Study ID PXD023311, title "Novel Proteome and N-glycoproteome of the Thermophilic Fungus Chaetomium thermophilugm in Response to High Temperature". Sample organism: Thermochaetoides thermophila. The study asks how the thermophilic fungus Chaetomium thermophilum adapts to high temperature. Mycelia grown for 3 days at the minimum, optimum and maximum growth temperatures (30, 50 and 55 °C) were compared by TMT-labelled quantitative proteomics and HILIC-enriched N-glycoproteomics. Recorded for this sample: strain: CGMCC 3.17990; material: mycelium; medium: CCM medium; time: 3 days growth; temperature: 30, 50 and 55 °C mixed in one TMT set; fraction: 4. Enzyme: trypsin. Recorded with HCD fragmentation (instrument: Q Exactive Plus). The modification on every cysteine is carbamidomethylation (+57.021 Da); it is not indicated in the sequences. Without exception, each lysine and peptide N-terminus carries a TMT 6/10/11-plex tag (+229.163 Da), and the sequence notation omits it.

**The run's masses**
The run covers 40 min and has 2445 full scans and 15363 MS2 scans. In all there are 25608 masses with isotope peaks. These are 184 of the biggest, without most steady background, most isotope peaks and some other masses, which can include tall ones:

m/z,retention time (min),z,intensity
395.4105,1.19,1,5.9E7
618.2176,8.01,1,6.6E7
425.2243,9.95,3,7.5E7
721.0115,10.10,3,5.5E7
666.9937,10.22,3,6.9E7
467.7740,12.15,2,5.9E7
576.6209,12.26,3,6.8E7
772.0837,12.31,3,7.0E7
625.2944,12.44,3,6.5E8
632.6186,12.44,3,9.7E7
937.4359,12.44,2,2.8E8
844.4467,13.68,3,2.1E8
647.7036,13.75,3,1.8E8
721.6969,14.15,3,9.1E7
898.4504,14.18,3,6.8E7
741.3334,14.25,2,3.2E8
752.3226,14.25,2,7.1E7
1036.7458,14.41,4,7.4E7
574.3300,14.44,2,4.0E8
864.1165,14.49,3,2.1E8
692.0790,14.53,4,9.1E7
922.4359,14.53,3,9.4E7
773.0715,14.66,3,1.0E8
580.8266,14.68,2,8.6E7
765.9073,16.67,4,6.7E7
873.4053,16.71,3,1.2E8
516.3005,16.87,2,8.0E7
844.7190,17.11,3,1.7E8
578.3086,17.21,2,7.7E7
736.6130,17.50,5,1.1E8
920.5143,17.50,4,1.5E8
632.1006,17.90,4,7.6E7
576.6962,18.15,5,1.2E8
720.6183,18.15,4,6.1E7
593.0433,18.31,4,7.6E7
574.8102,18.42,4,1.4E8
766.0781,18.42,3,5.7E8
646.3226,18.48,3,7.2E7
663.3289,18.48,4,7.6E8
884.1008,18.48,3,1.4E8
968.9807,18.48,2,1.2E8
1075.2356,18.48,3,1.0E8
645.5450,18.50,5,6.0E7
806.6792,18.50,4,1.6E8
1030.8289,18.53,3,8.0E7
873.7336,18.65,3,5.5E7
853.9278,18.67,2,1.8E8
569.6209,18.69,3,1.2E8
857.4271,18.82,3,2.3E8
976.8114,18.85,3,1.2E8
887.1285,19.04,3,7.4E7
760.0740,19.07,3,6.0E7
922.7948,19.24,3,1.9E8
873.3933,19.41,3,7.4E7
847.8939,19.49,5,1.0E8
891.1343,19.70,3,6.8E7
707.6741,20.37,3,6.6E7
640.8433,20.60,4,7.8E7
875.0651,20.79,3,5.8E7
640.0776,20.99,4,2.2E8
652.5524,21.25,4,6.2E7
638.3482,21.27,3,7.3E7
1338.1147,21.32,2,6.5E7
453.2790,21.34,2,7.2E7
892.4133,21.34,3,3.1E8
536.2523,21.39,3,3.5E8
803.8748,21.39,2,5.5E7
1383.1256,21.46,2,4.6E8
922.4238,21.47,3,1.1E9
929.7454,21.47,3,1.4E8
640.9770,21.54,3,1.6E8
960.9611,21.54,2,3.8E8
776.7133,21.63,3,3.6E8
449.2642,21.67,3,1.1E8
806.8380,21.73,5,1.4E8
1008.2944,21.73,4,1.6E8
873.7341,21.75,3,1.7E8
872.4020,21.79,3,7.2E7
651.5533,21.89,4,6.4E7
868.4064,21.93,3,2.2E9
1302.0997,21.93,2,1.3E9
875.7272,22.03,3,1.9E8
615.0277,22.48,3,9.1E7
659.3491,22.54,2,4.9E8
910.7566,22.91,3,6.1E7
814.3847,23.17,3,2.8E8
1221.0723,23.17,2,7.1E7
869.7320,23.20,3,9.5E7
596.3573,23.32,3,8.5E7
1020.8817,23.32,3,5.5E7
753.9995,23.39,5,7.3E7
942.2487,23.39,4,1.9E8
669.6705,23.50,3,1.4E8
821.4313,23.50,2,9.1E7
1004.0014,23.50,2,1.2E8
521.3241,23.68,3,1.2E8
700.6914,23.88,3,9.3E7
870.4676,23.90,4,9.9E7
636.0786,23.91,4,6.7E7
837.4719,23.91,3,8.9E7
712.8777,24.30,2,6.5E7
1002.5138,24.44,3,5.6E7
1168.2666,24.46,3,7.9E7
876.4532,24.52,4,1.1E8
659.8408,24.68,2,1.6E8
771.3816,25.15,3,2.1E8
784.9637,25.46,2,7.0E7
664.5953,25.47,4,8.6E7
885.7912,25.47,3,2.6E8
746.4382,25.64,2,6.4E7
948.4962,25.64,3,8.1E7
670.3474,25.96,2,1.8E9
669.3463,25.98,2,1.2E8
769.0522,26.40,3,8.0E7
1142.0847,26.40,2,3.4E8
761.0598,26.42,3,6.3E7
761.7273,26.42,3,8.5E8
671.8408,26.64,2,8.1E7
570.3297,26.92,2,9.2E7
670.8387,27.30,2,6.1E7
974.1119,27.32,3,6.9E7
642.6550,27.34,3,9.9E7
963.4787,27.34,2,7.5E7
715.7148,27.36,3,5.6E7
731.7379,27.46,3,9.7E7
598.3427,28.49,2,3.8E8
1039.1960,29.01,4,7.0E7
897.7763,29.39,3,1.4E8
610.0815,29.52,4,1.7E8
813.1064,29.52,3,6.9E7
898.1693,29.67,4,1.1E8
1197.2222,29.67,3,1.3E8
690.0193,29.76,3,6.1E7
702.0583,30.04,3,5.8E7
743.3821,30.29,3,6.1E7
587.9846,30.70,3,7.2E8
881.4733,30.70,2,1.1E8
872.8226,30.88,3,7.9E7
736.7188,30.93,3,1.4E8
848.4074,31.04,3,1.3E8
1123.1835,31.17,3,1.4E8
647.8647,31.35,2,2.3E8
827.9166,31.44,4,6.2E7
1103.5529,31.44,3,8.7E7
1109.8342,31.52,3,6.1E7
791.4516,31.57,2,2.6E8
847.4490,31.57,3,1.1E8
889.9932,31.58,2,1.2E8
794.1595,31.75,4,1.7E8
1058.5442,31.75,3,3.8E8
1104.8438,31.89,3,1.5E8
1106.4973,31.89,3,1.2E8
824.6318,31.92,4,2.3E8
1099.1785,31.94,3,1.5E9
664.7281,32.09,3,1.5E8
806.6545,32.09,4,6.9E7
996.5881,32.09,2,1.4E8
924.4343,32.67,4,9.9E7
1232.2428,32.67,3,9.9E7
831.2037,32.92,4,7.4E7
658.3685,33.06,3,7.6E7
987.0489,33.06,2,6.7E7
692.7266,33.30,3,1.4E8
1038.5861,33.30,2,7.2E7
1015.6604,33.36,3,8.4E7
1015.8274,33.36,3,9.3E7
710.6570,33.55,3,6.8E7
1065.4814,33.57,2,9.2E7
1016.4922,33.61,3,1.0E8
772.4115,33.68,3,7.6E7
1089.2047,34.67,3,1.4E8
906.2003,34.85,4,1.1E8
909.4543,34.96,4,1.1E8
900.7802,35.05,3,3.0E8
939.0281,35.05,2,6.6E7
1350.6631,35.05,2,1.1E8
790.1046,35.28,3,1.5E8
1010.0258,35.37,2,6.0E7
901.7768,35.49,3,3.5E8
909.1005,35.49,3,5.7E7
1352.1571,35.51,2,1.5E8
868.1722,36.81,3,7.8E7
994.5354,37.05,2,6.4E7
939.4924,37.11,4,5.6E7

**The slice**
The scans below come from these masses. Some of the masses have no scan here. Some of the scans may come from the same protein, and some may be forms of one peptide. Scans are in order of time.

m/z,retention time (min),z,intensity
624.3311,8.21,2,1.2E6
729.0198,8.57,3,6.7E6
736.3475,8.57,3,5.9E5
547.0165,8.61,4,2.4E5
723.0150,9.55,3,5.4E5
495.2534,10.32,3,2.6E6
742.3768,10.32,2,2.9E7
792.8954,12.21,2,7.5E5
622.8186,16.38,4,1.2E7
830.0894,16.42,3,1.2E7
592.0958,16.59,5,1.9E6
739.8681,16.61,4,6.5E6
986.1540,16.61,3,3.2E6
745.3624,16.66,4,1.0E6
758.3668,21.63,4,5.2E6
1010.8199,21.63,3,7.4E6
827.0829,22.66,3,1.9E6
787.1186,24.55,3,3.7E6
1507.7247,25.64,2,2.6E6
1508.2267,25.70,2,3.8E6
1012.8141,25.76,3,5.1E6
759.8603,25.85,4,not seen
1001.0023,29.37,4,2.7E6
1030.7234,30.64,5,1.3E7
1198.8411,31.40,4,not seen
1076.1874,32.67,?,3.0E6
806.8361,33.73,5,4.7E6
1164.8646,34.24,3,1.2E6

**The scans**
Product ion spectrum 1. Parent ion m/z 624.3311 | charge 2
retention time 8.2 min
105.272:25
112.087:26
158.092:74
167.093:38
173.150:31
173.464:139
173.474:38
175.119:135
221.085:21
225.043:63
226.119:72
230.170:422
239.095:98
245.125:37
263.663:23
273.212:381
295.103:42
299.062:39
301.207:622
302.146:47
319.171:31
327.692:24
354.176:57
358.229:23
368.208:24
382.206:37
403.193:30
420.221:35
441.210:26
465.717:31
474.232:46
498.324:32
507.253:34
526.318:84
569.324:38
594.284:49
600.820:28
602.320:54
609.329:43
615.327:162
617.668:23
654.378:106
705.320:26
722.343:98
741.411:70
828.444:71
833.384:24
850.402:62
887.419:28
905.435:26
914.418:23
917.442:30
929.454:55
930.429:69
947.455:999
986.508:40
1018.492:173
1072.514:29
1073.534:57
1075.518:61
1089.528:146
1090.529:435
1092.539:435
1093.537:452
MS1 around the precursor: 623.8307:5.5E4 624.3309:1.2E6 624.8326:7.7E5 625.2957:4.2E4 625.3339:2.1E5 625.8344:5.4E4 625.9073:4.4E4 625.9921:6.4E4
Proposed peptide: APQQSSTGSR
Assignment confidence: 99%
Also possible: nothing close
From: Putative calcium ion binding protein (CTHT_0015240, G0S1Y0, Chaetomium thermophilum)
Annotated peaks: y9 947.46; b1 301.21; cleaved tag 230.17; a1 273.21; parent-H2O(2+) 615.33; y1 175.12; b4 654.38; y7 722.34; b3 526.32; y1-NH3 158.09; int(PQ) 226.12; b6 828.44; b5 741.41; y9-NH3 930.43; y8 850.40; int(PQQ) 354.18; b9 1073.53; y6 594.28; y3-NH3 302.15; y9(2+) 474.23; b8 986.51; y2-NH3 245.13; y4 420.22; y5 507.25; a3 498.32; y3 319.17; y9-NH3(2+) 465.72; y4-NH3 403.19; int(PQQS) 441.21; y7-NH3 705.32; immonium R-NH3 112.09

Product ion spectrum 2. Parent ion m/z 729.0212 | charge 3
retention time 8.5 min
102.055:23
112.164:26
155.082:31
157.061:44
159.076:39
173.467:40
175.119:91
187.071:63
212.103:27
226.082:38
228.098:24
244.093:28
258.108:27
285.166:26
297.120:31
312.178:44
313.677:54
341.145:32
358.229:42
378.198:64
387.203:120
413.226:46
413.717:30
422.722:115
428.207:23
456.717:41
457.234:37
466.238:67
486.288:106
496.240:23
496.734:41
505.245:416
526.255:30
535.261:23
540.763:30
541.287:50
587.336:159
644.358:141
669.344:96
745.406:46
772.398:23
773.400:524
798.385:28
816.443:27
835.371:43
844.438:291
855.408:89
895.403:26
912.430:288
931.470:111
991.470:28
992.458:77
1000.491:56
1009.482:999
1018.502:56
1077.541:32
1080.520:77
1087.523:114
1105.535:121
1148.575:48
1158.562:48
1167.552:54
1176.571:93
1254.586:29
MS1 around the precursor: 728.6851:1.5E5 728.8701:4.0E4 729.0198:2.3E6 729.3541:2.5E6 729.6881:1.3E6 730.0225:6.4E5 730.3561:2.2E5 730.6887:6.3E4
Proposed peptide: QQTGEASSSAPGGEQQTHR
Assignment confidence: 99%
Also possible: nothing close
From: Uncharacterized protein (CTHT_0052820, G0SDS5, Chaetomium thermophilum)
Annotated peaks: y9 1009.48; b5 773.40; y9(2+) 505.25; b6 844.44; y8 912.43; b3 587.34; b4 644.36; b9 1105.54; b9-H2O 1087.52; b7 931.47; b2 486.29; y5 669.34; b10 1176.57; y1 175.12; y7 855.41; y10 1080.52; y9-NH3 992.46; int(GE) 187.07; b8-H2O 1000.49; b8 1018.50; y11 1167.55; y4 541.29; b10-H2O 1158.56; a10 1148.58; a5 745.41; y3 413.23; y2 312.18; b1 358.23; y8(2+) 456.72; y9-NH3(2+) 496.73; int(TG) 159.08; int(GGE-H2O) 226.08; int(PGGE) 341.15; a9 1077.54; int(PG) 155.08; y10(2+) 540.76; y12 1254.59; y9-H2O 991.47; y6 798.39; int(GGE) 244.09; a6 816.44; int(PGG) 212.10; int(EQ) 258.11; y8-NH3 895.40; y9-H2O(2+) 496.24; y7(2+) 428.21; immonium E 102.06

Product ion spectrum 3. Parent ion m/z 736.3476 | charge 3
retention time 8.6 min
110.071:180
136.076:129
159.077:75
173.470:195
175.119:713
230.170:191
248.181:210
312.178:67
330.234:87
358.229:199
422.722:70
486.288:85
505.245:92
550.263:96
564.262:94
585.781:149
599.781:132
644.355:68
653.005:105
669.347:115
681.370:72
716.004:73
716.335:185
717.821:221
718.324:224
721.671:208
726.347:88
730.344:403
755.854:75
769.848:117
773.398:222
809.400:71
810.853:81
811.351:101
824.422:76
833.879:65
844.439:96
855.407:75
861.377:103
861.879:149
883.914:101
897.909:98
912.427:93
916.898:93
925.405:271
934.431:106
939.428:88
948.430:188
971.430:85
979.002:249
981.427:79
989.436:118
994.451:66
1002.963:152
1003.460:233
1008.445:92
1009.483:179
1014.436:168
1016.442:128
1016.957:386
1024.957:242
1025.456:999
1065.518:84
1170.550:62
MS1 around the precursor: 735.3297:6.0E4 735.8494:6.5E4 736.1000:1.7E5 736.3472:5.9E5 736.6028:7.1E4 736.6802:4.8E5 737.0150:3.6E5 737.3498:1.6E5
Proposed peptide: no reliable match

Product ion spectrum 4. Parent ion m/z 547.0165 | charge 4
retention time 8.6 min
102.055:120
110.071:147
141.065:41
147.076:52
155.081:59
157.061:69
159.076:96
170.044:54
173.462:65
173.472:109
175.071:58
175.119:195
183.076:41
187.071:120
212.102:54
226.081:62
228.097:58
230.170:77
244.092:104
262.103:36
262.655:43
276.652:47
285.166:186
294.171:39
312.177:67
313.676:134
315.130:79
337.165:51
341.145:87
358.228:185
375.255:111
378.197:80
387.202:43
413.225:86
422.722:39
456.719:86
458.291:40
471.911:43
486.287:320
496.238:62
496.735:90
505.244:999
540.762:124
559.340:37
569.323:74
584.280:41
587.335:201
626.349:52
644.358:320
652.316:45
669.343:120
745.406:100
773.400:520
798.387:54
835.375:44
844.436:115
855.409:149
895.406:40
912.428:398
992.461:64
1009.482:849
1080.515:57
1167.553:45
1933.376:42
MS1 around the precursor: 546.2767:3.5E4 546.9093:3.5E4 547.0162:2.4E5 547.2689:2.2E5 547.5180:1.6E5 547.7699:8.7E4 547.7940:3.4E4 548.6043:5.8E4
The same neutral mass as scan 2, at another charge and at about the same time. Shared peaks include scan 2's y7, y8, y8(2+), y9, y9(2+), y10, y10(2+) and y11.
Proposed peptide: QQTGEASSSAPGGEQQTHR
Assignment confidence: 99%
Also possible: nothing close
From: Uncharacterized protein (CTHT_0052820, G0SDS5, Chaetomium thermophilum)
Annotated peaks: y9(2+) 505.24; y9 1009.48; b5 773.40; y8 912.43; b2 486.29; b4 644.36; b3 587.34; y1 175.12; b1 358.23; y7 855.41; immonium H 110.07; y10(2+) 540.76; immonium E 102.06; int(GE) 187.07; y5 669.34; b6 844.44; int(GGE) 244.09; a5 745.41; int(TG) 159.08; y9-NH3(2+) 496.74; int(PGGE) 341.15; y8(2+) 456.72; y3 413.23; int(GEQ) 315.13; cleaved tag 230.17; b3-H2O 569.32; int(SS-H2O) 157.06; y2 312.18; y9-NH3 992.46; int(GGE-H2O) 226.08; y9-H2O(2+) 496.24; int(PG) 155.08; int(SS) 175.07; y10 1080.52; y6 798.39; int(PGG) 212.10; int(SS-CO) 147.08; b4-H2O 626.35; y9(3+) 337.17; y5-NH3 652.32; y11 1167.55; y11(2+) 584.28; int(TG-H2O) 141.07; y8-NH3 895.41; a2 458.29; a3 559.34; int(SSS) 262.10

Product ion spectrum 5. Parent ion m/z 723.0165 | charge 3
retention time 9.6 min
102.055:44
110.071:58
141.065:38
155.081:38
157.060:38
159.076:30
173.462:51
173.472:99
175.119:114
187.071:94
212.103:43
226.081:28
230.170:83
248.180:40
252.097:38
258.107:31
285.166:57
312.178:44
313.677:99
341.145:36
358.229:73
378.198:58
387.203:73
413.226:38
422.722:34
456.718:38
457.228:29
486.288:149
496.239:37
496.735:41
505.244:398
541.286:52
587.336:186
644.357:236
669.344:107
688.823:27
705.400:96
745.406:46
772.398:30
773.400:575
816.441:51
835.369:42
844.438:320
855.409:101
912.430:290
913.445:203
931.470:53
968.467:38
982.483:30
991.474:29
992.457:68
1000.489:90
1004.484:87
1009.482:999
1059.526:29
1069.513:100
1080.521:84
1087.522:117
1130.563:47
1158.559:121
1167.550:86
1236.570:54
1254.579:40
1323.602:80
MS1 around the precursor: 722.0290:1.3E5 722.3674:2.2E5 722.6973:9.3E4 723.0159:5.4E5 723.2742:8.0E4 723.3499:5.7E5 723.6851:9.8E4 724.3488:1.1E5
Compared with scan 4, the neutral mass is about 18.01 Da lighter. Recurring here: that scan's y5, y7, y8, y8(2+), y9, y9(2+), y10 and y11.
Proposed peptide: QQTGEASS[-18.0106]SAPGGEQQTHR
Assignment confidence: 55%
Also possible: QQTGEAS[-18.0106]SSAPGGEQQTHR (prob. 30%)
Positional isomers that this scan does not fully resolve.
From: Uncharacterized protein (CTHT_0052820, G0SDS5, Chaetomium thermophilum)
Annotated peaks under the best match: y9 1009.48; b5 773.40; y9(2+) 505.24; b6 844.44; y8 912.43; b4 644.36; b3 587.34; b2 486.29; b10 1158.56; b9 1087.52; y1 175.12; y5 669.34; y7 855.41; b9-H2O 1069.51; int(GE) 187.07; b8 1000.49; y11 1167.55; y10 1080.52; cleaved tag 230.17; y13 1323.60; b1 358.23; y9-NH3 992.46; immonium H 110.07; y12 1236.57; b7 931.47; y4 541.29; a6 816.44; a10 1130.56; a5 745.41; y2 312.18; immonium E 102.06; int(PGG) 212.10; y9-NH3(2+) 496.74; int(PG) 155.08; int(SS[-18.0106]) 157.06; int(TG-H2O) 141.07; y3 413.23; y8(2+) 456.72; y9-H2O(2+) 496.24; int(PGGE) 341.15; int(EQ) 258.11; int(TG) 159.08; b8-H2O 982.48; y9-H2O 991.47; a9 1059.53; y14-H2O(2+) 688.82

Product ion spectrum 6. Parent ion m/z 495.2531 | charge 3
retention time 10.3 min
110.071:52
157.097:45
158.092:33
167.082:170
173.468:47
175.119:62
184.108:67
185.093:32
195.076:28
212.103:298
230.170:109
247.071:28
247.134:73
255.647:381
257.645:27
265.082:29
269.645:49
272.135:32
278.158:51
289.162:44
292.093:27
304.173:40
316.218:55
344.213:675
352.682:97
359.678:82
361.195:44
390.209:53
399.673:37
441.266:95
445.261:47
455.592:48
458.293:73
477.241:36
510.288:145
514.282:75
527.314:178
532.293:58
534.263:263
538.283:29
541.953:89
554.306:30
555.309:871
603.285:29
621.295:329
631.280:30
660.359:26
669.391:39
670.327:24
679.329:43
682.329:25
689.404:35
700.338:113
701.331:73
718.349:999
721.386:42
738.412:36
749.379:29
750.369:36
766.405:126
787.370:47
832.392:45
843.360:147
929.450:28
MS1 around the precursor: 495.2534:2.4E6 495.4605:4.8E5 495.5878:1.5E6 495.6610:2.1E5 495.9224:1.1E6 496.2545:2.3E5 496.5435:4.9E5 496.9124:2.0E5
Proposed peptide: NPNPNPSGSTGGR
Assignment confidence: 99%
Also possible: nothing close
From: 2,4-dienoyl-CoA reductase [(3E)-enoyl-CoA-producing] (CTHT_0030520, G0S3T0, Chaetomium thermophilum)
Annotated peaks: y8 718.35; b3 555.31; b1 344.21; y7 621.30; int(PN) 212.10; y6 534.26; a3 527.31; int(PS-H2O) 167.08; b5 766.41; y8-H2O 700.34; cleaved tag 230.17; b2 441.27; y8(2+) 359.68; int(PN-CO) 184.11; y1 175.12; a1 316.22; y4 390.21; int(PS-CO) 157.10; y9 832.39; y3 289.16; y5 477.24; a5 738.41; y1-NH3 158.09; int(PS) 185.09; y3-NH3 272.14; b3-NH3 538.28; b5-NH3 749.38; y7-H2O 603.29; y10 929.45

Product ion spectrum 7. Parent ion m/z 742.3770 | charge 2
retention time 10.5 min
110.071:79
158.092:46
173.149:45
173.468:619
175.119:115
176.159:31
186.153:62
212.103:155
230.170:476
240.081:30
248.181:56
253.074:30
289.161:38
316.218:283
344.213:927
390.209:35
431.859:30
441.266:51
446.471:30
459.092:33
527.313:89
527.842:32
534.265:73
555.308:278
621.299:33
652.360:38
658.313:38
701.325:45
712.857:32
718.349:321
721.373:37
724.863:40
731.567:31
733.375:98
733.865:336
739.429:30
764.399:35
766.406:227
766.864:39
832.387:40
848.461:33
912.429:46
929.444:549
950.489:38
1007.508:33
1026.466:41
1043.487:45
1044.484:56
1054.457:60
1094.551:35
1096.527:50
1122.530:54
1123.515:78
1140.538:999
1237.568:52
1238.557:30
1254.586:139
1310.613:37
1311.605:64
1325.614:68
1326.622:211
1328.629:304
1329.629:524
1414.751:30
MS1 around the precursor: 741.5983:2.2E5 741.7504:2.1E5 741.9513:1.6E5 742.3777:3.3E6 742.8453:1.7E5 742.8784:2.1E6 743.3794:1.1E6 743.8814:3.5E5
Same neutral mass as scan 6, in a different charge state and at about the same time. The peaks in common include that scan's y1, y3, y4, y6, y7, y8, y9 and y10.
Proposed peptide: NPNPNPSGSTGGR
Assignment confidence: 99%
Also possible: nothing close
From: 2,4-dienoyl-CoA reductase [(3E)-enoyl-CoA-producing] (CTHT_0030520, G0S3T0, Chaetomium thermophilum)
Annotated peaks: y12 1140.54; b1 344.21; y10 929.44; cleaved tag 230.17; parent-NH3(2+) 733.87; y8 718.35; a1 316.22; b3 555.31; b5 766.41; int(PN) 212.10; y1 175.12; parent-H2O(2+) 733.38; a3 527.31; y12-NH3 1123.52; y6 534.27; y11 iso1 1044.48; y12-H2O 1122.53; b2 441.27; y1-NH3 158.09; y11 1043.49; y8-NH3 701.33; y11-NH3 1026.47; y9 832.39; b7 950.49; y3 289.16; b4 652.36; y4 390.21; b9 1094.55; b8 1007.51; y7 621.30

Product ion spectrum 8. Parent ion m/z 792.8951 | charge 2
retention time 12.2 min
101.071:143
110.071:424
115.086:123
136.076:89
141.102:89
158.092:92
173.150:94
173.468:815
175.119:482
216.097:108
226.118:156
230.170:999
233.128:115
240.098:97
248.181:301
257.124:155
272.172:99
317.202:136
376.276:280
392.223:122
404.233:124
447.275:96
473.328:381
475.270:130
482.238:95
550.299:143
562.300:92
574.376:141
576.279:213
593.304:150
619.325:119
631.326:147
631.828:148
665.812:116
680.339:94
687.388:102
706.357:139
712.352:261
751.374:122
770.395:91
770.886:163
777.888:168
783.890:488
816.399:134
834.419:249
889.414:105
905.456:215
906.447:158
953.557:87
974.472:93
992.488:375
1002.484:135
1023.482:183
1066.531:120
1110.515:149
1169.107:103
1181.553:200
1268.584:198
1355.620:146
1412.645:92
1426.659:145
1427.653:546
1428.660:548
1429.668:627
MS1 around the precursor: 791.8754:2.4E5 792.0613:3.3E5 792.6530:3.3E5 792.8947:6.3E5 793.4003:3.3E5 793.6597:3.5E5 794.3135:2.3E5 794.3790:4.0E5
Proposed peptide: SSASGSQASPYGTR
Assignment confidence: 99%
Also possible: nothing close
From: BAH domain-containing protein (CTHT_0067170, G0SGQ3, Chaetomium thermophilum)
Annotated peaks: cleaved tag 230.17; parent-H2O(2+) 783.89; y1 175.12; b9 992.49; b7 834.42; b8 905.46; y5-NH3 576.28; y12 1181.55; y13 1268.58; y10 1023.48; y5 593.30; y11 1110.52; immonium Q 101.07; b6 706.36; b1 317.20; b7-H2O 816.40; b3 475.27; b2 404.23; y7 751.37; b5 619.33; int(ASG) 216.10; a3 447.28; y6 680.34; b9-H2O 974.47; y1-NH3 158.09; b4 562.30; immonium Y 136.08

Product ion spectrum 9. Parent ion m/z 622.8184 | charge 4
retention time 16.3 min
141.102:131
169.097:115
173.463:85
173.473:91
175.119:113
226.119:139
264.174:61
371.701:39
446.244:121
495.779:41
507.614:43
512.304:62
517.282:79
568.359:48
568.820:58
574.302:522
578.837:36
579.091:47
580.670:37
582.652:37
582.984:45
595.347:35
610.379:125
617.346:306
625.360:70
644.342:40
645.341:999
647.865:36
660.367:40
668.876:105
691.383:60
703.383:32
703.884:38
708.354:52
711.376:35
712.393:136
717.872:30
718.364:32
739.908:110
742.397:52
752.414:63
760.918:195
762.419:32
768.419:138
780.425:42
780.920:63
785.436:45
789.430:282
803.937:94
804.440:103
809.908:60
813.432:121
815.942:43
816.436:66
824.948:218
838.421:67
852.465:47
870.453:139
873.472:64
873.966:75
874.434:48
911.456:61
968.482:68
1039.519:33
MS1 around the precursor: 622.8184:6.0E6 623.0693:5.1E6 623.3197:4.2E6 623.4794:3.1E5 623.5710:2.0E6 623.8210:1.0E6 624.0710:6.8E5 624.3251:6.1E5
Proposed peptide: TDAGAPAGPSSLSARPDT[+79.9663]PVRR
Assignment confidence: 95%
Also possible: nothing close
From: Putative calcium ion binding protein (CTHT_0015240, G0S1Y0, Chaetomium thermophilum)
Annotated peaks: b5 645.34; b4 574.30; a5 617.35; y15-H3PO4(2+) 789.43; y16-H3PO4(2+) 824.95; y14-H3PO4(2+) 760.92; b8 870.45; int(GAP) 226.12; y13-H3PO4(2+) 712.39; int(AP-CO) 141.10; y5-H3PO4 610.38; b2 446.24; b7 813.43; int(AP) 169.10; y1 175.12; y12-H3PO4(2+) 668.88; b3 517.28; y11-H3PO4(2+) 625.36; y15(2+) 838.42; y17-H3PO4(2+) 873.47; y4(2+) 264.17; y14(2+) 809.91; y10-H3PO4(2+) 568.82; b6 742.40; y5 708.35; a7 785.44; y12(2+) 717.87

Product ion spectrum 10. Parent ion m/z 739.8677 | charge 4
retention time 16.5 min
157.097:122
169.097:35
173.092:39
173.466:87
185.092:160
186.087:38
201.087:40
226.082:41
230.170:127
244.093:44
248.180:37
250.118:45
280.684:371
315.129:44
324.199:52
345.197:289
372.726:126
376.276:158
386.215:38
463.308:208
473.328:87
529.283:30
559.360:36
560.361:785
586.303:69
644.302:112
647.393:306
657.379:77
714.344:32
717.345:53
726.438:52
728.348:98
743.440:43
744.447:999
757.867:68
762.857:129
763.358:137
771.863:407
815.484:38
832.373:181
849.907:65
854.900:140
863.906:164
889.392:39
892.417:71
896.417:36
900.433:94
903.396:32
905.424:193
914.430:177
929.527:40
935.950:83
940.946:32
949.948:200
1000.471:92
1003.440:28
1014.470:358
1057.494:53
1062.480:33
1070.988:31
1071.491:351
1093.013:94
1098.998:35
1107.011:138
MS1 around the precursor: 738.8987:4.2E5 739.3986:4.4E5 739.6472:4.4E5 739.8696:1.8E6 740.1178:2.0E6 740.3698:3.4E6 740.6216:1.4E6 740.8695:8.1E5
Proposed peptide: DPSGMDGNQRPASPSTAENAPSPSK
Assignment confidence: 99%
Also possible: nothing close
From: LisH domain-containing protein (CTHT_0047260, G0S9V0, Chaetomium thermophilum)
Annotated peaks: y5 744.45; y3 560.36; b13(2+) 771.86; y3(2+) 280.68; b18(2+) 1014.47; b19(2+) 1071.49; y4 647.39; b1 345.20; y2 463.31; b17(2+) 949.95; b16-H2O(2+) 905.42; b6 832.37; b16(2+) 914.43; b15(2+) 863.91; int(PS) 185.09; y1 376.28; b15-H2O(2+) 854.90; b20(2+) 1107.01; b13-H2O(2+) iso1 763.36; b13-H2O(2+) 762.86; cleaved tag 230.17; y5(2+) 372.73; int(PS-CO) 157.10; b10(2+) 644.30; b12(2+) 728.35; b4 586.30; b5 717.35; y4(2+) 324.20; y5-H2O 726.44; int(EN) 244.09; int(AEN) 315.13; int(EN-H2O) 226.08; int(AE) 201.09; y7 929.53; int(TA) 173.09; b7 889.39; int(NA) 186.09; y6 815.48; int(PA) 169.10; b19-H2O(2+) 1062.48; b17-H2O(2+) 940.95; b3 529.28; b8 1003.44

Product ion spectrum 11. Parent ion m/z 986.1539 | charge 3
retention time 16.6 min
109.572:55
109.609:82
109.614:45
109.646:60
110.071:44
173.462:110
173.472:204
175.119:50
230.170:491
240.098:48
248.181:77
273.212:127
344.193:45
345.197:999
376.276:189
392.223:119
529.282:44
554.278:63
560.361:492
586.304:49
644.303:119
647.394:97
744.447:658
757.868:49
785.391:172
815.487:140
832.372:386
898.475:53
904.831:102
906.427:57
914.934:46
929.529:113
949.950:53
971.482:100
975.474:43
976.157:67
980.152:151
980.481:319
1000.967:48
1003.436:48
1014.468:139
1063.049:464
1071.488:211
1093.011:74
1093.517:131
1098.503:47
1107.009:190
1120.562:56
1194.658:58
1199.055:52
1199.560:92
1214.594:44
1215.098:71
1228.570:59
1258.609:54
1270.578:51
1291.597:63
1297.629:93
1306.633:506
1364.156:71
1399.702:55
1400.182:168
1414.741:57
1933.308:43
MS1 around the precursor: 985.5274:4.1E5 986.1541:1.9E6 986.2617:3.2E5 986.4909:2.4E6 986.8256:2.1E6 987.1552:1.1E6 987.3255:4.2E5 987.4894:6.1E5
The same neutral mass as scan 10, at another charge and at about the same time. The peaks in common include scan 10's b19(2+), b20(2+), y1, y3, y4, y5, y6 and y7.
Proposed peptide: DPSGMDGNQRPASPSTAENAPSPSK
Assignment confidence: 99%
Also possible: nothing close
From: LisH domain-containing protein (CTHT_0047260, G0S9V0, Chaetomium thermophilum)
Annotated peaks: b1 345.20; y5 744.45; y24(2+) 1306.63; y3 560.36; cleaved tag 230.17; y19(2+) 1063.05; b6 832.37; parent-NH3(3+) 980.48; b19(2+) 1071.49; b20(2+) 1107.01; y1 376.28; parent-H2O(3+) 980.15; y6 815.49; b18(2+) 1014.47; b10(2+) 644.30; y7 929.53; y4 647.39; y24-H2O(2+) 1297.63; b22(2+) iso1 1199.56; y22(2+) iso1 1215.10; y12 1414.74; y20(2+) 1120.56; b17(2+) 949.95; b22(2+) 1199.06; b10-NH3 1270.58; b4 586.30; b8 1003.44; b20-NH3(2+) 1098.50; y22(2+) 1214.59; b3 529.28

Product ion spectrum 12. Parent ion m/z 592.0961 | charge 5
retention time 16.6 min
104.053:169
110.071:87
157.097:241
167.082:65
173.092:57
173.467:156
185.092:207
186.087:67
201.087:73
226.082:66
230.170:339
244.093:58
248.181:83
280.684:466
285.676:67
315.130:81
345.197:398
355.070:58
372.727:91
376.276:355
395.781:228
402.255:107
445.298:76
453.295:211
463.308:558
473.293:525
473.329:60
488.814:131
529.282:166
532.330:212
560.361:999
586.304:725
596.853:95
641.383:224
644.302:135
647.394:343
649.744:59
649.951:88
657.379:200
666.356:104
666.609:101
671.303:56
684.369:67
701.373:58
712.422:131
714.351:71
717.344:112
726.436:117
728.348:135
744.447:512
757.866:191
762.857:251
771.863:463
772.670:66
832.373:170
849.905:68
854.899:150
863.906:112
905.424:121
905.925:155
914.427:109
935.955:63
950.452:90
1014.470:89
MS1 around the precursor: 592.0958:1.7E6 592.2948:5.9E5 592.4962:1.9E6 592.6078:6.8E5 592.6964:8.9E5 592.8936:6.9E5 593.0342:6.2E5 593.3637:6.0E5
The same neutral mass as scan 10, at another charge and at about the same time. Shared peaks include that scan's b18(2+), y1, y2, y3, y3(2+), y4, y5 and y5(2+).
Proposed peptide: DPSGMDGNQRPASPSTAENAPSPSK
Assignment confidence: 99%
Also possible: nothing close
From: LisH domain-containing protein (CTHT_0047260, G0S9V0, Chaetomium thermophilum)
Annotated peaks: y3 560.36; b4 586.30; y2 463.31; y5 744.45; y3(2+) 280.68; b13(2+) 771.86; b1 345.20; y1 376.28; y4 647.39; cleaved tag 230.17; b13-H2O(2+) 762.86; int(PS-CO) 157.10; int(PS) 185.09; b6 832.37; immonium M 104.05; b3 529.28; b16-H2O(2+) iso1 905.93; b15-H2O(2+) 854.90; b12(2+) 728.35; b10(2+) 644.30; b16-H2O(2+) 905.42; y5-H2O 726.44; b15(2+) 863.91; b5 717.34; b16(2+) 914.43; y5(2+) 372.73; b18(2+) 1014.47; int(AEN) 315.13; y2-H2O 445.30; int(AE) 201.09; int(NA) 186.09; int(EN-H2O) 226.08; int(PS-H2O) 167.08; int(EN) 244.09; int(TA) 173.09

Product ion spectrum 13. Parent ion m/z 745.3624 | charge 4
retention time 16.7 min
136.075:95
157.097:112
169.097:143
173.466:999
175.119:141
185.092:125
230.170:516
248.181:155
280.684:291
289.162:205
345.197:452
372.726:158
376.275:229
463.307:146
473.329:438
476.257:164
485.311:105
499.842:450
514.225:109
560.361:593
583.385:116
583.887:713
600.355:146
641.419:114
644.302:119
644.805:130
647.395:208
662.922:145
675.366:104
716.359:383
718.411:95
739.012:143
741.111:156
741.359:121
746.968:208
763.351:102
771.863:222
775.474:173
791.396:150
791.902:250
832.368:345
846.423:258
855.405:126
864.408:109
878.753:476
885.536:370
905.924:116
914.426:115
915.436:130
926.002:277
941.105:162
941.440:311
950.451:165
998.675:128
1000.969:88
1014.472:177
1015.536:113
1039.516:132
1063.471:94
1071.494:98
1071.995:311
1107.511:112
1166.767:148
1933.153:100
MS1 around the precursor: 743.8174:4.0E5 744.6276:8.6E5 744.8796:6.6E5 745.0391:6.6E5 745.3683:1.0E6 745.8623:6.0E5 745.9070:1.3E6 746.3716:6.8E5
Proposed peptide: no reliable match

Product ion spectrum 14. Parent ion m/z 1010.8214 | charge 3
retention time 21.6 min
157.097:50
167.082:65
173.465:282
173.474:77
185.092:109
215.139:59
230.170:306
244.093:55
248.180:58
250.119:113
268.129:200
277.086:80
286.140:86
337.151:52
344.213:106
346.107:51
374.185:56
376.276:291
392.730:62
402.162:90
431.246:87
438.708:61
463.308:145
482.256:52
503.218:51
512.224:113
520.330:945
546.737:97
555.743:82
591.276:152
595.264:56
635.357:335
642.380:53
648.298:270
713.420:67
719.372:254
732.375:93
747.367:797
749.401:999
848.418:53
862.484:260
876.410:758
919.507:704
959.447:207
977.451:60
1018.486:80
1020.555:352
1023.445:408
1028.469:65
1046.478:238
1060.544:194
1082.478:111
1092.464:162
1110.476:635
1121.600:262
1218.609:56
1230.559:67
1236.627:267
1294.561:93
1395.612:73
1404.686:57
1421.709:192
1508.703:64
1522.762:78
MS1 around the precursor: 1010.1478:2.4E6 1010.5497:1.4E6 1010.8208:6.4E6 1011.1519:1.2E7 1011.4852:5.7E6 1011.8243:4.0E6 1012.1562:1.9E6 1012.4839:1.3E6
Proposed peptide: NSCGVEM[+15.9949]SPSTLTGQDTTGINDGSK
Assignment confidence: 99%
Also possible: nothing close
From: Cholesterol oxidase (CTHT_0027980, G0S7F7, Chaetomium thermophilum)
Annotated peaks: y5 749.40; y3 520.33; b5 747.37; b6 876.41; y7 919.51; b8 1110.48; b7 1023.45; y8 1020.56; y4 635.36; cleaved tag 230.17; y1 376.28; b4 648.30; y10 1236.63; y9 1121.60; y6 862.48; a5 719.37; b8-CH4SO 1046.48; b7-CH4SO 959.45; int(GVE-H2O) 268.13; y12 1421.71; b8-H2O 1092.46; b3 591.28; y2 463.31; a8 1082.48; int(SP) 185.09; b1 344.21; y5-NH3 732.38; b10 1294.56; int(TGQD) 402.16; b2 431.25; int(GVE) 286.14; int(EM[+15.9949]) 277.09; y13 1522.76; b11 1395.61; b10-CH4SO 1230.56; int(SP-H2O) 167.08; b12 1508.70; int(TL) 215.14; y12-NH3 1404.69; y10-H2O 1218.61; int(QD) 244.09; a6 848.42; int(GV) 157.10

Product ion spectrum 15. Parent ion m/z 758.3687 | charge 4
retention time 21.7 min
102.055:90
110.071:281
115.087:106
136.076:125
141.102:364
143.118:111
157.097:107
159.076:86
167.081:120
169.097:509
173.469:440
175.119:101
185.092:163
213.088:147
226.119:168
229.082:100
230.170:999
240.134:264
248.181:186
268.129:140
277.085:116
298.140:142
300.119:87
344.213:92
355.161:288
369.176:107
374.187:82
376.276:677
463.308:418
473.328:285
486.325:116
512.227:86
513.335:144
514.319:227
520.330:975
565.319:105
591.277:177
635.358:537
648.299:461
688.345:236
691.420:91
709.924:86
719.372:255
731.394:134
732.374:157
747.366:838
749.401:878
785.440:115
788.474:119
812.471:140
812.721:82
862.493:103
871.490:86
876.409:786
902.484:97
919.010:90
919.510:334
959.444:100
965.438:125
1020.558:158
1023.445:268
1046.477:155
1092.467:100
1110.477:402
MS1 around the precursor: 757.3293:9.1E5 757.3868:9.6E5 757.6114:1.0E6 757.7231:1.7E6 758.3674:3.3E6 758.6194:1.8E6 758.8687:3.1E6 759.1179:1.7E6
Same neutral mass as scan 14, in a different charge state and at about the same time. Recurring here: scan 14's y1, y2, y3, y4, y5, y6, y7 and y8.
Proposed peptide: NSCGVEM[+15.9949]SPSTLTGQDTTGINDGSK
Assignment confidence: 99%
Also possible: nothing close
From: Cholesterol oxidase (CTHT_0027980, G0S7F7, Chaetomium thermophilum)
Annotated peaks: cleaved tag 230.17; y3 520.33; y5 749.40; b5 747.37; b6 876.41; y1 376.28; y4 635.36; b4 648.30; y2 463.31; b8 1110.48; y7 919.51; b7 1023.45; a5 719.37; b3 591.28; int(SP) 185.09; y8 1020.56; y5-NH3 732.37; b8-CH4SO 1046.48; y5-H2O 731.39; int(SP-H2O) 167.08; int(EM[+15.9949]) 277.09; int(GV) 157.10; y6 862.49; b7-CH4SO 959.44; b8-H2O 1092.47; y7-NH3 902.48; b1 344.21; immonium E 102.06; int(TG) 159.08

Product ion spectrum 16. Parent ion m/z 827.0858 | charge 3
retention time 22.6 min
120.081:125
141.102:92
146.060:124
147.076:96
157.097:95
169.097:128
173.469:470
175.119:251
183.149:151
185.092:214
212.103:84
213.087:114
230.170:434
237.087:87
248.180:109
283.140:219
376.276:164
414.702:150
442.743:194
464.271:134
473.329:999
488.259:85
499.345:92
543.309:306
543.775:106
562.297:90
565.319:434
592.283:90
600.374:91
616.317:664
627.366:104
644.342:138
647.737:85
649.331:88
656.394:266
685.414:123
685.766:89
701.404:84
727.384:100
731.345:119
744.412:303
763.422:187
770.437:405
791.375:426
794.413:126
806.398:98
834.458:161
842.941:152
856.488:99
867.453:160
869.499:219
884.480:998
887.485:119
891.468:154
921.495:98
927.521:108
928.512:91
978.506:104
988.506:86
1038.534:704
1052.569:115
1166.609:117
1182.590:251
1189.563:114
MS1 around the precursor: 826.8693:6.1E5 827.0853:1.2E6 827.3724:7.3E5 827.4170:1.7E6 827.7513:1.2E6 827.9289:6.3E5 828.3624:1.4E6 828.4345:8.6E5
Proposed peptide: GQQLNNPANMGSPLPDGAGQQR
Assignment confidence: 99%
Also possible: nothing close
From: LisH domain-containing protein (CTHT_0047260, G0S9V0, Chaetomium thermophilum)
Annotated peaks: b6 884.48; y10 1038.53; y6 616.32; cleaved tag 230.17; b5 770.44; b3 543.31; b4 656.39; y12 1182.59; y1 175.12; int(NPA) 283.14; b6-NH3 867.45; y8(2+) 414.70; y7 731.35; b9 1166.61; b8 1052.57; a6 856.49; y4 488.26

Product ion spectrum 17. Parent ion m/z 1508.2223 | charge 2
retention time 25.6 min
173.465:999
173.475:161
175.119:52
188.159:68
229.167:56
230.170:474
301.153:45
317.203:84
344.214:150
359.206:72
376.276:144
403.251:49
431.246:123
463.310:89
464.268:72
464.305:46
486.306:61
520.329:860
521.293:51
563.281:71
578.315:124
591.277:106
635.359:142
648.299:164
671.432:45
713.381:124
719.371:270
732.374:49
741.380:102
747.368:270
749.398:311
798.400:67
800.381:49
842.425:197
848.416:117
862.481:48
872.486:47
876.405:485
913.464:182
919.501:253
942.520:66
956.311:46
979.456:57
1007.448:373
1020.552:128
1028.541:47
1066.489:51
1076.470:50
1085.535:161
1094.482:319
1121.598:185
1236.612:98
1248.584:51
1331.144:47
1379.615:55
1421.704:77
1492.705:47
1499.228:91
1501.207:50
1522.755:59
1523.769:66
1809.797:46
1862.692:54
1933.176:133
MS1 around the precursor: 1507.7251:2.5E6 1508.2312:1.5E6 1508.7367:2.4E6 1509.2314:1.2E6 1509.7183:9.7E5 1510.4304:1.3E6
Proposed peptide: NSCGVEMSPSTLTGQDTTGINDGSK picked at isotope +1
Assignment confidence: 99%
Also possible: nothing close
From: Cholesterol oxidase (CTHT_0027980, G0S7F7, Chaetomium thermophilum)
Annotated peaks: y3 520.33; b6 876.41; cleaved tag 230.17; b7 1007.45; b8 1094.48; y5 749.40; b5 747.37; a5 719.37; y7 919.50; y9 1121.60; b4 648.30; b1 344.21; y1 376.28; y4 635.36; y8 1020.55; b2 431.25; a6 848.42; b3 591.28; y10 1236.61; parent-NH3(2+) 1499.23; y2 463.31; y12 1421.70; a3 563.28; y13 iso1 1523.77; y13 1522.76; a7 979.46; b11 1379.62; a8 1066.49; b8-H2O 1076.47; a2 403.25; y5-NH3 732.37; y6 862.48; b12 1492.71

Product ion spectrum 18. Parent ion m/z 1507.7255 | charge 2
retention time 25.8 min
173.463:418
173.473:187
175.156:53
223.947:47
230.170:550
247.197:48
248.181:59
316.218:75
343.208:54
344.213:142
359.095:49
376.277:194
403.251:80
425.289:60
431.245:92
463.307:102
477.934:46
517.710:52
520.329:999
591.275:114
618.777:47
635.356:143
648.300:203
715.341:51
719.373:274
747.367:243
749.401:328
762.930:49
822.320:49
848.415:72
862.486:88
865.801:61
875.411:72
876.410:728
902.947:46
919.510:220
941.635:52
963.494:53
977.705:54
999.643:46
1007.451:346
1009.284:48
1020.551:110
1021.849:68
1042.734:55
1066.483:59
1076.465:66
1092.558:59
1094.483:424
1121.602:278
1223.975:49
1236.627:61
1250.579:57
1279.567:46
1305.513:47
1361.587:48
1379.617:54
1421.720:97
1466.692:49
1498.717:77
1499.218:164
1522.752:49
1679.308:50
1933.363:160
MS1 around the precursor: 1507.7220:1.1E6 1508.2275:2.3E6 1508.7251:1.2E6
Compared with scan 14, this peptide measures about 16.01 Da lighter. Shared peaks include scan 14's y5, y6, y7, y8, y9, y10, y12 and y13. Shifted by that mass: that scan's b7 to 1007.45, b8 to 1094.48, b11 to 1379.62.
Proposed peptide: NSCGVEMSPSTLTGQDTTGINDGSK
Assignment confidence: 99%
Also possible: nothing close
From: Cholesterol oxidase (CTHT_0027980, G0S7F7, Chaetomium thermophilum)
Annotated peaks: y3 520.33; b6 876.41; cleaved tag 230.17; b8 1094.48; b7 1007.45; y5 749.40; y9 1121.60; a5 719.37; b5 747.37; y7 919.51; b4 648.30; y1 376.28; parent-NH3(2+) 1499.22; y4 635.36; b1 344.21; b3 591.28; y8 1020.55; y2 463.31; y12 1421.72; b2 431.25; y6 862.49; a2 403.25; parent-H2O(2+) 1498.72; a1 316.22; a6 848.42; b8-H2O 1076.47; y10 1236.63; a8 1066.48; b11 1379.62; y13 1522.75

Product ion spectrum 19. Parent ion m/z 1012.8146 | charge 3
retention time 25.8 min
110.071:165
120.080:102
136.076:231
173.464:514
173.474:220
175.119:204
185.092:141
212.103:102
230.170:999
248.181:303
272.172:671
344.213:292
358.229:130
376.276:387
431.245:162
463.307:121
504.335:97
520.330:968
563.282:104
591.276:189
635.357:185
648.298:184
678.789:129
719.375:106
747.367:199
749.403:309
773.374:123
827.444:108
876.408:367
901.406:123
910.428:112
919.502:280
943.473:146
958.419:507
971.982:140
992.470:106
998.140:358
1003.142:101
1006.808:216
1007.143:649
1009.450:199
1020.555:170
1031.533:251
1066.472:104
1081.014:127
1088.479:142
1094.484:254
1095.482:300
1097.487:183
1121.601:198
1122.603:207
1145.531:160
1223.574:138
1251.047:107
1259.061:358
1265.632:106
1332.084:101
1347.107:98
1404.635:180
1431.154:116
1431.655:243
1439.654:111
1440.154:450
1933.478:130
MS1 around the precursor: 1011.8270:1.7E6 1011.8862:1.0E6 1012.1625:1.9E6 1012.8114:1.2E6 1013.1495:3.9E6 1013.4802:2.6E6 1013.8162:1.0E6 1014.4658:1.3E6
Compared with scan 18, this peptide measures about 21.99 Da heavier. The peaks in common include that scan's y1, y2, y3, y4, y5, y7, y8 and y9.
Proposed peptide: NSCGVEMSPSTLTGQDTTGINDGSK plus a sodium ion in place of a proton (+21.982 Da), site not determined
Assignment confidence: 90%
Also possible: nothing close
From: Cholesterol oxidase (CTHT_0027980, G0S7F7, Chaetomium thermophilum)
Annotated peaks: cleaved tag 230.17; y3 520.33; parent-NH3(3+) 1007.14; y1 376.28; b6 876.41; y5 749.40; b8 iso1 1095.48; b1 344.21; y7 919.50; b8 1094.48; parent-H2O(3+) 1006.81; y9 iso1 1122.60; b5 747.37; y9 1121.60; b3 591.28; y4 635.36; b4 648.30; y8 1020.56; b2 431.25; y20(2+) 1145.53; y17(2+) 971.98; y22(2+) 1223.57; y19(2+) 1081.01; y2 463.31; a5 719.38; a3 563.28; y24(2+) 1347.11

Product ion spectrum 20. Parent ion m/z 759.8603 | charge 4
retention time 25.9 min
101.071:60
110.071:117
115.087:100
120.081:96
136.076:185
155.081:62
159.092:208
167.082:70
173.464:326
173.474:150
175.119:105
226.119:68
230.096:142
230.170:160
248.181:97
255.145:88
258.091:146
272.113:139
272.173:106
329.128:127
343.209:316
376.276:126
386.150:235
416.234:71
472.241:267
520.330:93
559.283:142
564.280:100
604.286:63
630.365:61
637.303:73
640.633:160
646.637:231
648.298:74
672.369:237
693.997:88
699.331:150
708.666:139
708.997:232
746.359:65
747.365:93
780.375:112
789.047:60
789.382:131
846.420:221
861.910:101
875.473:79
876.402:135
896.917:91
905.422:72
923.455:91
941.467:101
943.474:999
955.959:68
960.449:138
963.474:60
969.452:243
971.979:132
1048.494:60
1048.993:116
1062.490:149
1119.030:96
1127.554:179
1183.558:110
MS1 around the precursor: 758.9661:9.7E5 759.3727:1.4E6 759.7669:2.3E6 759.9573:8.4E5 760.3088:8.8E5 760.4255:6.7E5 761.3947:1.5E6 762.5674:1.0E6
Proposed peptide: NSCGVEMSPSTLTGQDTTGINDGSK + a sodium ion in place of a proton (+21.982 Da) (site open)
Assignment confidence: 40%
Also possible: nothing close
From: Cholesterol oxidase (CTHT_0027980, G0S7F7, Chaetomium thermophilum), if the peptide is right
Annotated peaks: cleaved tag 230.17; b6 876.40; y17(2+) 971.98; y1 376.28; y3 520.33; b5 747.37; y16(2+) 923.46; b4 648.30; y17-NH3(2+) 963.47; immonium Q 101.07

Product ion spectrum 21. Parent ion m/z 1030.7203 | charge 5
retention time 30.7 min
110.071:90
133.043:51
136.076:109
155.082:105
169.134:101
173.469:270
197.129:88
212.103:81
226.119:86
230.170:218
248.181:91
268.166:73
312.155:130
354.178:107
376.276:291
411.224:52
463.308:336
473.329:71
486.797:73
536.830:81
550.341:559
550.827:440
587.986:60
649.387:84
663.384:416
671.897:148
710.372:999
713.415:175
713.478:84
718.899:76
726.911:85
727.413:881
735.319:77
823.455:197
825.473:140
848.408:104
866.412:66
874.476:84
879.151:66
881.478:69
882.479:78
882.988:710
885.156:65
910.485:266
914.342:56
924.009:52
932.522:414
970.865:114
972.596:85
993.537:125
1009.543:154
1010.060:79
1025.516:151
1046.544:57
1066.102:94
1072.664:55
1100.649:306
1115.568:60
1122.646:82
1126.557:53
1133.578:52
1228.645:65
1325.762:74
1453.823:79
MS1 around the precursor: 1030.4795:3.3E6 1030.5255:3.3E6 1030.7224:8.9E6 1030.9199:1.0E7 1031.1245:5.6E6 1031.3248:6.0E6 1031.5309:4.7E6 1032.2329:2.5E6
Proposed peptide: KEQQQPQQPVDVPGLLPSSHWASIPVENEDDDTDSLCSSK picked at isotope +1
Assignment confidence: 75%
Also possible: KEQQQPQQPVDVPGLLPSSHWASIPVEN[+0.9840]EDDDTDSLCSSK (prob. 15%)
A deamidated peptide is hard to tell from a heavier isotope of the unmodified one.
From: Methyltransferase-like protein (CTHT_0004390, G0RZV9, Chaetomium thermophilum)
Annotated peaks under the best match: y4 710.37; b8(2+) 727.41; b11(2+) 882.99; y3 550.34; b5(2+) 550.83; b7(2+) 663.38; b12(2+) 932.52; y2 463.31; b5 1100.65; y1 376.28; y6 910.49; cleaved tag 230.17; y5 823.46; y7 1025.52; b10(2+) 825.47; int(PVD) 312.16; int(QQP) 354.18; int(PG) 155.08; int(PV-CO) 169.13; b15(2+) 1066.10; immonium H 110.07; int(PV) 197.13; int(QP) 226.12; b4 972.60; b11-NH3(2+) 874.48; b16(2+) 1122.65; b8 1453.82; b8-NH3(2+) 718.90; b7 1325.76; b4(2+) 486.80; int(PGL) 268.17; y8 1126.56; int(PVDV) 411.22; b12-NH3(2+) 924.01; immonium C(cam) 133.04

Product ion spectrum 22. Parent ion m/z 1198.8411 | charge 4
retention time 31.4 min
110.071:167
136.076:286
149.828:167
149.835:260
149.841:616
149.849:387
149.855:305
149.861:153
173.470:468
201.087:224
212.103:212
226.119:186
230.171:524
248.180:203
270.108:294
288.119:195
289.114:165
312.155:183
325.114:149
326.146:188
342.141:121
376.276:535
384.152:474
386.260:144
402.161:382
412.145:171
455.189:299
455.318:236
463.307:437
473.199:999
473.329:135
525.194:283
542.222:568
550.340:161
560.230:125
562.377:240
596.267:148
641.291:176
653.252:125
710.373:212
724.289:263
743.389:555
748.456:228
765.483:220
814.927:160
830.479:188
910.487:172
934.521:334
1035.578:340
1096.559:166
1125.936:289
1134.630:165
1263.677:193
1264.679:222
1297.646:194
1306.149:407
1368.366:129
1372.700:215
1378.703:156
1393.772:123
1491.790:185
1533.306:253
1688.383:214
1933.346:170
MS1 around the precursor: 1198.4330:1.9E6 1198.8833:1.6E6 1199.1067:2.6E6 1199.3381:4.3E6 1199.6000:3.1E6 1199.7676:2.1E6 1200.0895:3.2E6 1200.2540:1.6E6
Proposed peptide: EQQQPQQPVDVPGLLPSSHWASIPVENEDDDTDSLCSSK picked at isotope +1
Assignment confidence: 55%
Also possible: EQQQPQQPVDVPGLLPSSHWASIPVEN[+0.9840]EDDDTDSLCSSK (prob. 5%)
A deamidated peptide is hard to tell from a heavier isotope of the unmodified one.
From: Methyltransferase-like protein (CTHT_0004390, G0RZV9, Chaetomium thermophilum), if the peptide is right
Annotated peaks under the best match: b4 743.39; y1 376.28; cleaved tag 230.17; y2 463.31; y4 710.37; y6 910.49; immonium H 110.07; b7 1096.56; y3 550.34

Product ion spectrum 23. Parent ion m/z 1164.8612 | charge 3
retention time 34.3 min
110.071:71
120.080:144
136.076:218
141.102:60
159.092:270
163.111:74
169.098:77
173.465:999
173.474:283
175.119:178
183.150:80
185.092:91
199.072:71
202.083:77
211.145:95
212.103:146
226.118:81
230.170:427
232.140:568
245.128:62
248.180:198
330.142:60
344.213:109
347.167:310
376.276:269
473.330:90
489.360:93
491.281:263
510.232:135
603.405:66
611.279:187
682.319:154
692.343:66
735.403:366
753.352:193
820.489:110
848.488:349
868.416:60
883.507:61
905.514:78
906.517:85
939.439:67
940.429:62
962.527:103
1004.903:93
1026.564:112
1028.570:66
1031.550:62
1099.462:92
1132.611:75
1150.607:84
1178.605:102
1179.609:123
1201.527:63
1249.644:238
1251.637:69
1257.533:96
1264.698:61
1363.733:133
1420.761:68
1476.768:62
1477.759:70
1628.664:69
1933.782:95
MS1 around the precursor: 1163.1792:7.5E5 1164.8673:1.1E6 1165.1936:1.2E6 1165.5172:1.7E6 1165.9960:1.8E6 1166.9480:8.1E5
Proposed peptide: NFPFIGGSEAIGGWNSPNCGTCWAATYN[+0.9840]GR picked at isotope +1
Assignment confidence: 65%
Also possible: NFPFIGGSEAIGGWN[+0.9840]SPNCGTCWAATYN[+0.9840]GR (prob. 20%)
A deamidated peptide is hard to tell from a heavier isotope of the unmodified one.
From: Uncharacterized protein (CTHT_0068470, G0SH28, Chaetomium thermophilum)
Annotated peaks under the best match: y2 232.14; cleaved tag 230.17; b4 735.40; b5 848.49; y3 347.17; immonium W 159.09; b2 491.28; b10 1249.64; immonium Y 136.08; y7 753.35; y5 611.28; y1 175.12; y6 682.32; int(PN) 212.10; immonium F 120.08; y4 510.23; b9 iso1 1179.61; a5 820.49; b1 344.21; b7 962.53; b9 1178.61; y11 1257.53; y9 1099.46; int(SP) 185.09; b6 iso1 906.52; a9 1150.61; b6 905.51; int(NS) 202.08; b13 iso1 1477.76; y14 1628.66; y8 939.44; b8-H2O 1031.55; b13 1476.77; int(FP) 245.13; y3-NH3 330.14

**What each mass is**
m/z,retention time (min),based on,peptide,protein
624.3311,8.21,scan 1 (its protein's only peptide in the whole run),APQQSSTGSR,Putative calcium ion binding protein (G0S1Y0) (rests on one peptide)
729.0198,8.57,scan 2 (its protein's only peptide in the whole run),QQTGEASSSAPGGEQQTHR,Uncharacterized protein (G0SDS5) (rests on one peptide)
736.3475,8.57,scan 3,unassigned,-
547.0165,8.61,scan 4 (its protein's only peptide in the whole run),QQTGEASSSAPGGEQQTHR,Uncharacterized protein (G0SDS5) (rests on one peptide)
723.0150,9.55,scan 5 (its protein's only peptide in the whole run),QQTGEASS[-18.0106]SAPGGEQQTHR (site uncertain),Uncharacterized protein (G0SDS5) (rests on one peptide)
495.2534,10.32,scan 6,NPNPNPSGSTGGR,"2,4-dienoyl-CoA reductase [(3E)-enoyl-CoA-producing] (G0S3T0)"
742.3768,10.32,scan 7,NPNPNPSGSTGGR,"2,4-dienoyl-CoA reductase [(3E)-enoyl-CoA-producing] (G0S3T0)"
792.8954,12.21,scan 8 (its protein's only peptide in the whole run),SSASGSQASPYGTR,BAH domain-containing protein (G0SGQ3) (rests on one peptide)
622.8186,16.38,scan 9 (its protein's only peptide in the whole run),TDAGAPAGPSSLSARPDT[+79.9663]PVRR,Putative calcium ion binding protein (G0S1Y0) (rests on one peptide)
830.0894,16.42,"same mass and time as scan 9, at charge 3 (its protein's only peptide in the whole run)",TDAGAPAGPSSLSARPDT[+79.9663]PVRR,Putative calcium ion binding protein (G0S1Y0) (rests on one peptide)
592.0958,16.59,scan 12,DPSGMDGNQRPASPSTAENAPSPSK,LisH domain-containing protein (G0S9V0)
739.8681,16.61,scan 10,DPSGMDGNQRPASPSTAENAPSPSK,LisH domain-containing protein (G0S9V0)
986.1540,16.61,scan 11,DPSGMDGNQRPASPSTAENAPSPSK,LisH domain-containing protein (G0S9V0)
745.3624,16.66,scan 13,unassigned,-
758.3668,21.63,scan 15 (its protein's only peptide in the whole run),NSCGVEM[+15.9949]SPSTLTGQDTTGINDGSK,Cholesterol oxidase (G0S7F7) (rests on one peptide)
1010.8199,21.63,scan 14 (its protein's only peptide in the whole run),NSCGVEM[+15.9949]SPSTLTGQDTTGINDGSK,Cholesterol oxidase (G0S7F7) (rests on one peptide)
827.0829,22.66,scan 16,GQQLNNPANMGSPLPDGAGQQR,LisH domain-containing protein (G0S9V0)
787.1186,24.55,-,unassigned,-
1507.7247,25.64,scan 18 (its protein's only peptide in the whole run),NSCGVEMSPSTLTGQDTTGINDGSK,Cholesterol oxidase (G0S7F7) (rests on one peptide)
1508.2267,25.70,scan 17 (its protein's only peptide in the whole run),NSCGVEMSPSTLTGQDTTGINDGSK picked at isotope +1,Cholesterol oxidase (G0S7F7) (rests on one peptide)
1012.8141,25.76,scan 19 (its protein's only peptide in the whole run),"NSCGVEMSPSTLTGQDTTGINDGSK and a sodium ion in place of a proton (+21.982 Da), position not fixed by the fragments",Cholesterol oxidase (G0S7F7) (rests on one peptide)
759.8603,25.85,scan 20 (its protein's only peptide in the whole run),NSCGVEMSPSTLTGQDTTGINDGSK with a sodium ion in place of a proton (+21.982 Da); the site is not settled (only a guess),"Cholesterol oxidase (G0S7F7), if the peptide is right (rests on one peptide)"
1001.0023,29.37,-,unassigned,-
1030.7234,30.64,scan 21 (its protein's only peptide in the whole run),KEQQQPQQPVDVPGLLPSSHWASIPVENEDDDTDSLCSSK picked at isotope +1 (uncertain),Methyltransferase-like protein (G0RZV9) (rests on one peptide)
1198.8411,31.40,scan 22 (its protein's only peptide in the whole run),EQQQPQQPVDVPGLLPSSHWASIPVENEDDDTDSLCSSK picked at isotope +1 (uncertain),"Methyltransferase-like protein (G0RZV9), if the peptide is right (rests on one peptide)"
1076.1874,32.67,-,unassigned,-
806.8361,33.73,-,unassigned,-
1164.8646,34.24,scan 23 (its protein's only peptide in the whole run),NFPFIGGSEAIGGWNSPNCGTCWAATYN[+0.9840]GR picked at isotope +1 (uncertain),Uncharacterized protein (G0SH28) (rests on one peptide)

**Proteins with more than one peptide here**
- Scans 1 and 9: 2 peptides of Putative calcium ion binding protein (CTHT_0015240, G0S1Y0, Chaetomium thermophilum). These scans cover residues 957-966 and 1182-1203 of its 1274 residues.
- Scans 10, 11, 12 and 16: 2 peptides of LisH domain-containing protein (CTHT_0047260, G0S9V0, Chaetomium thermophilum). These scans cover residues 246-270 and 504-525 of its 849 residues.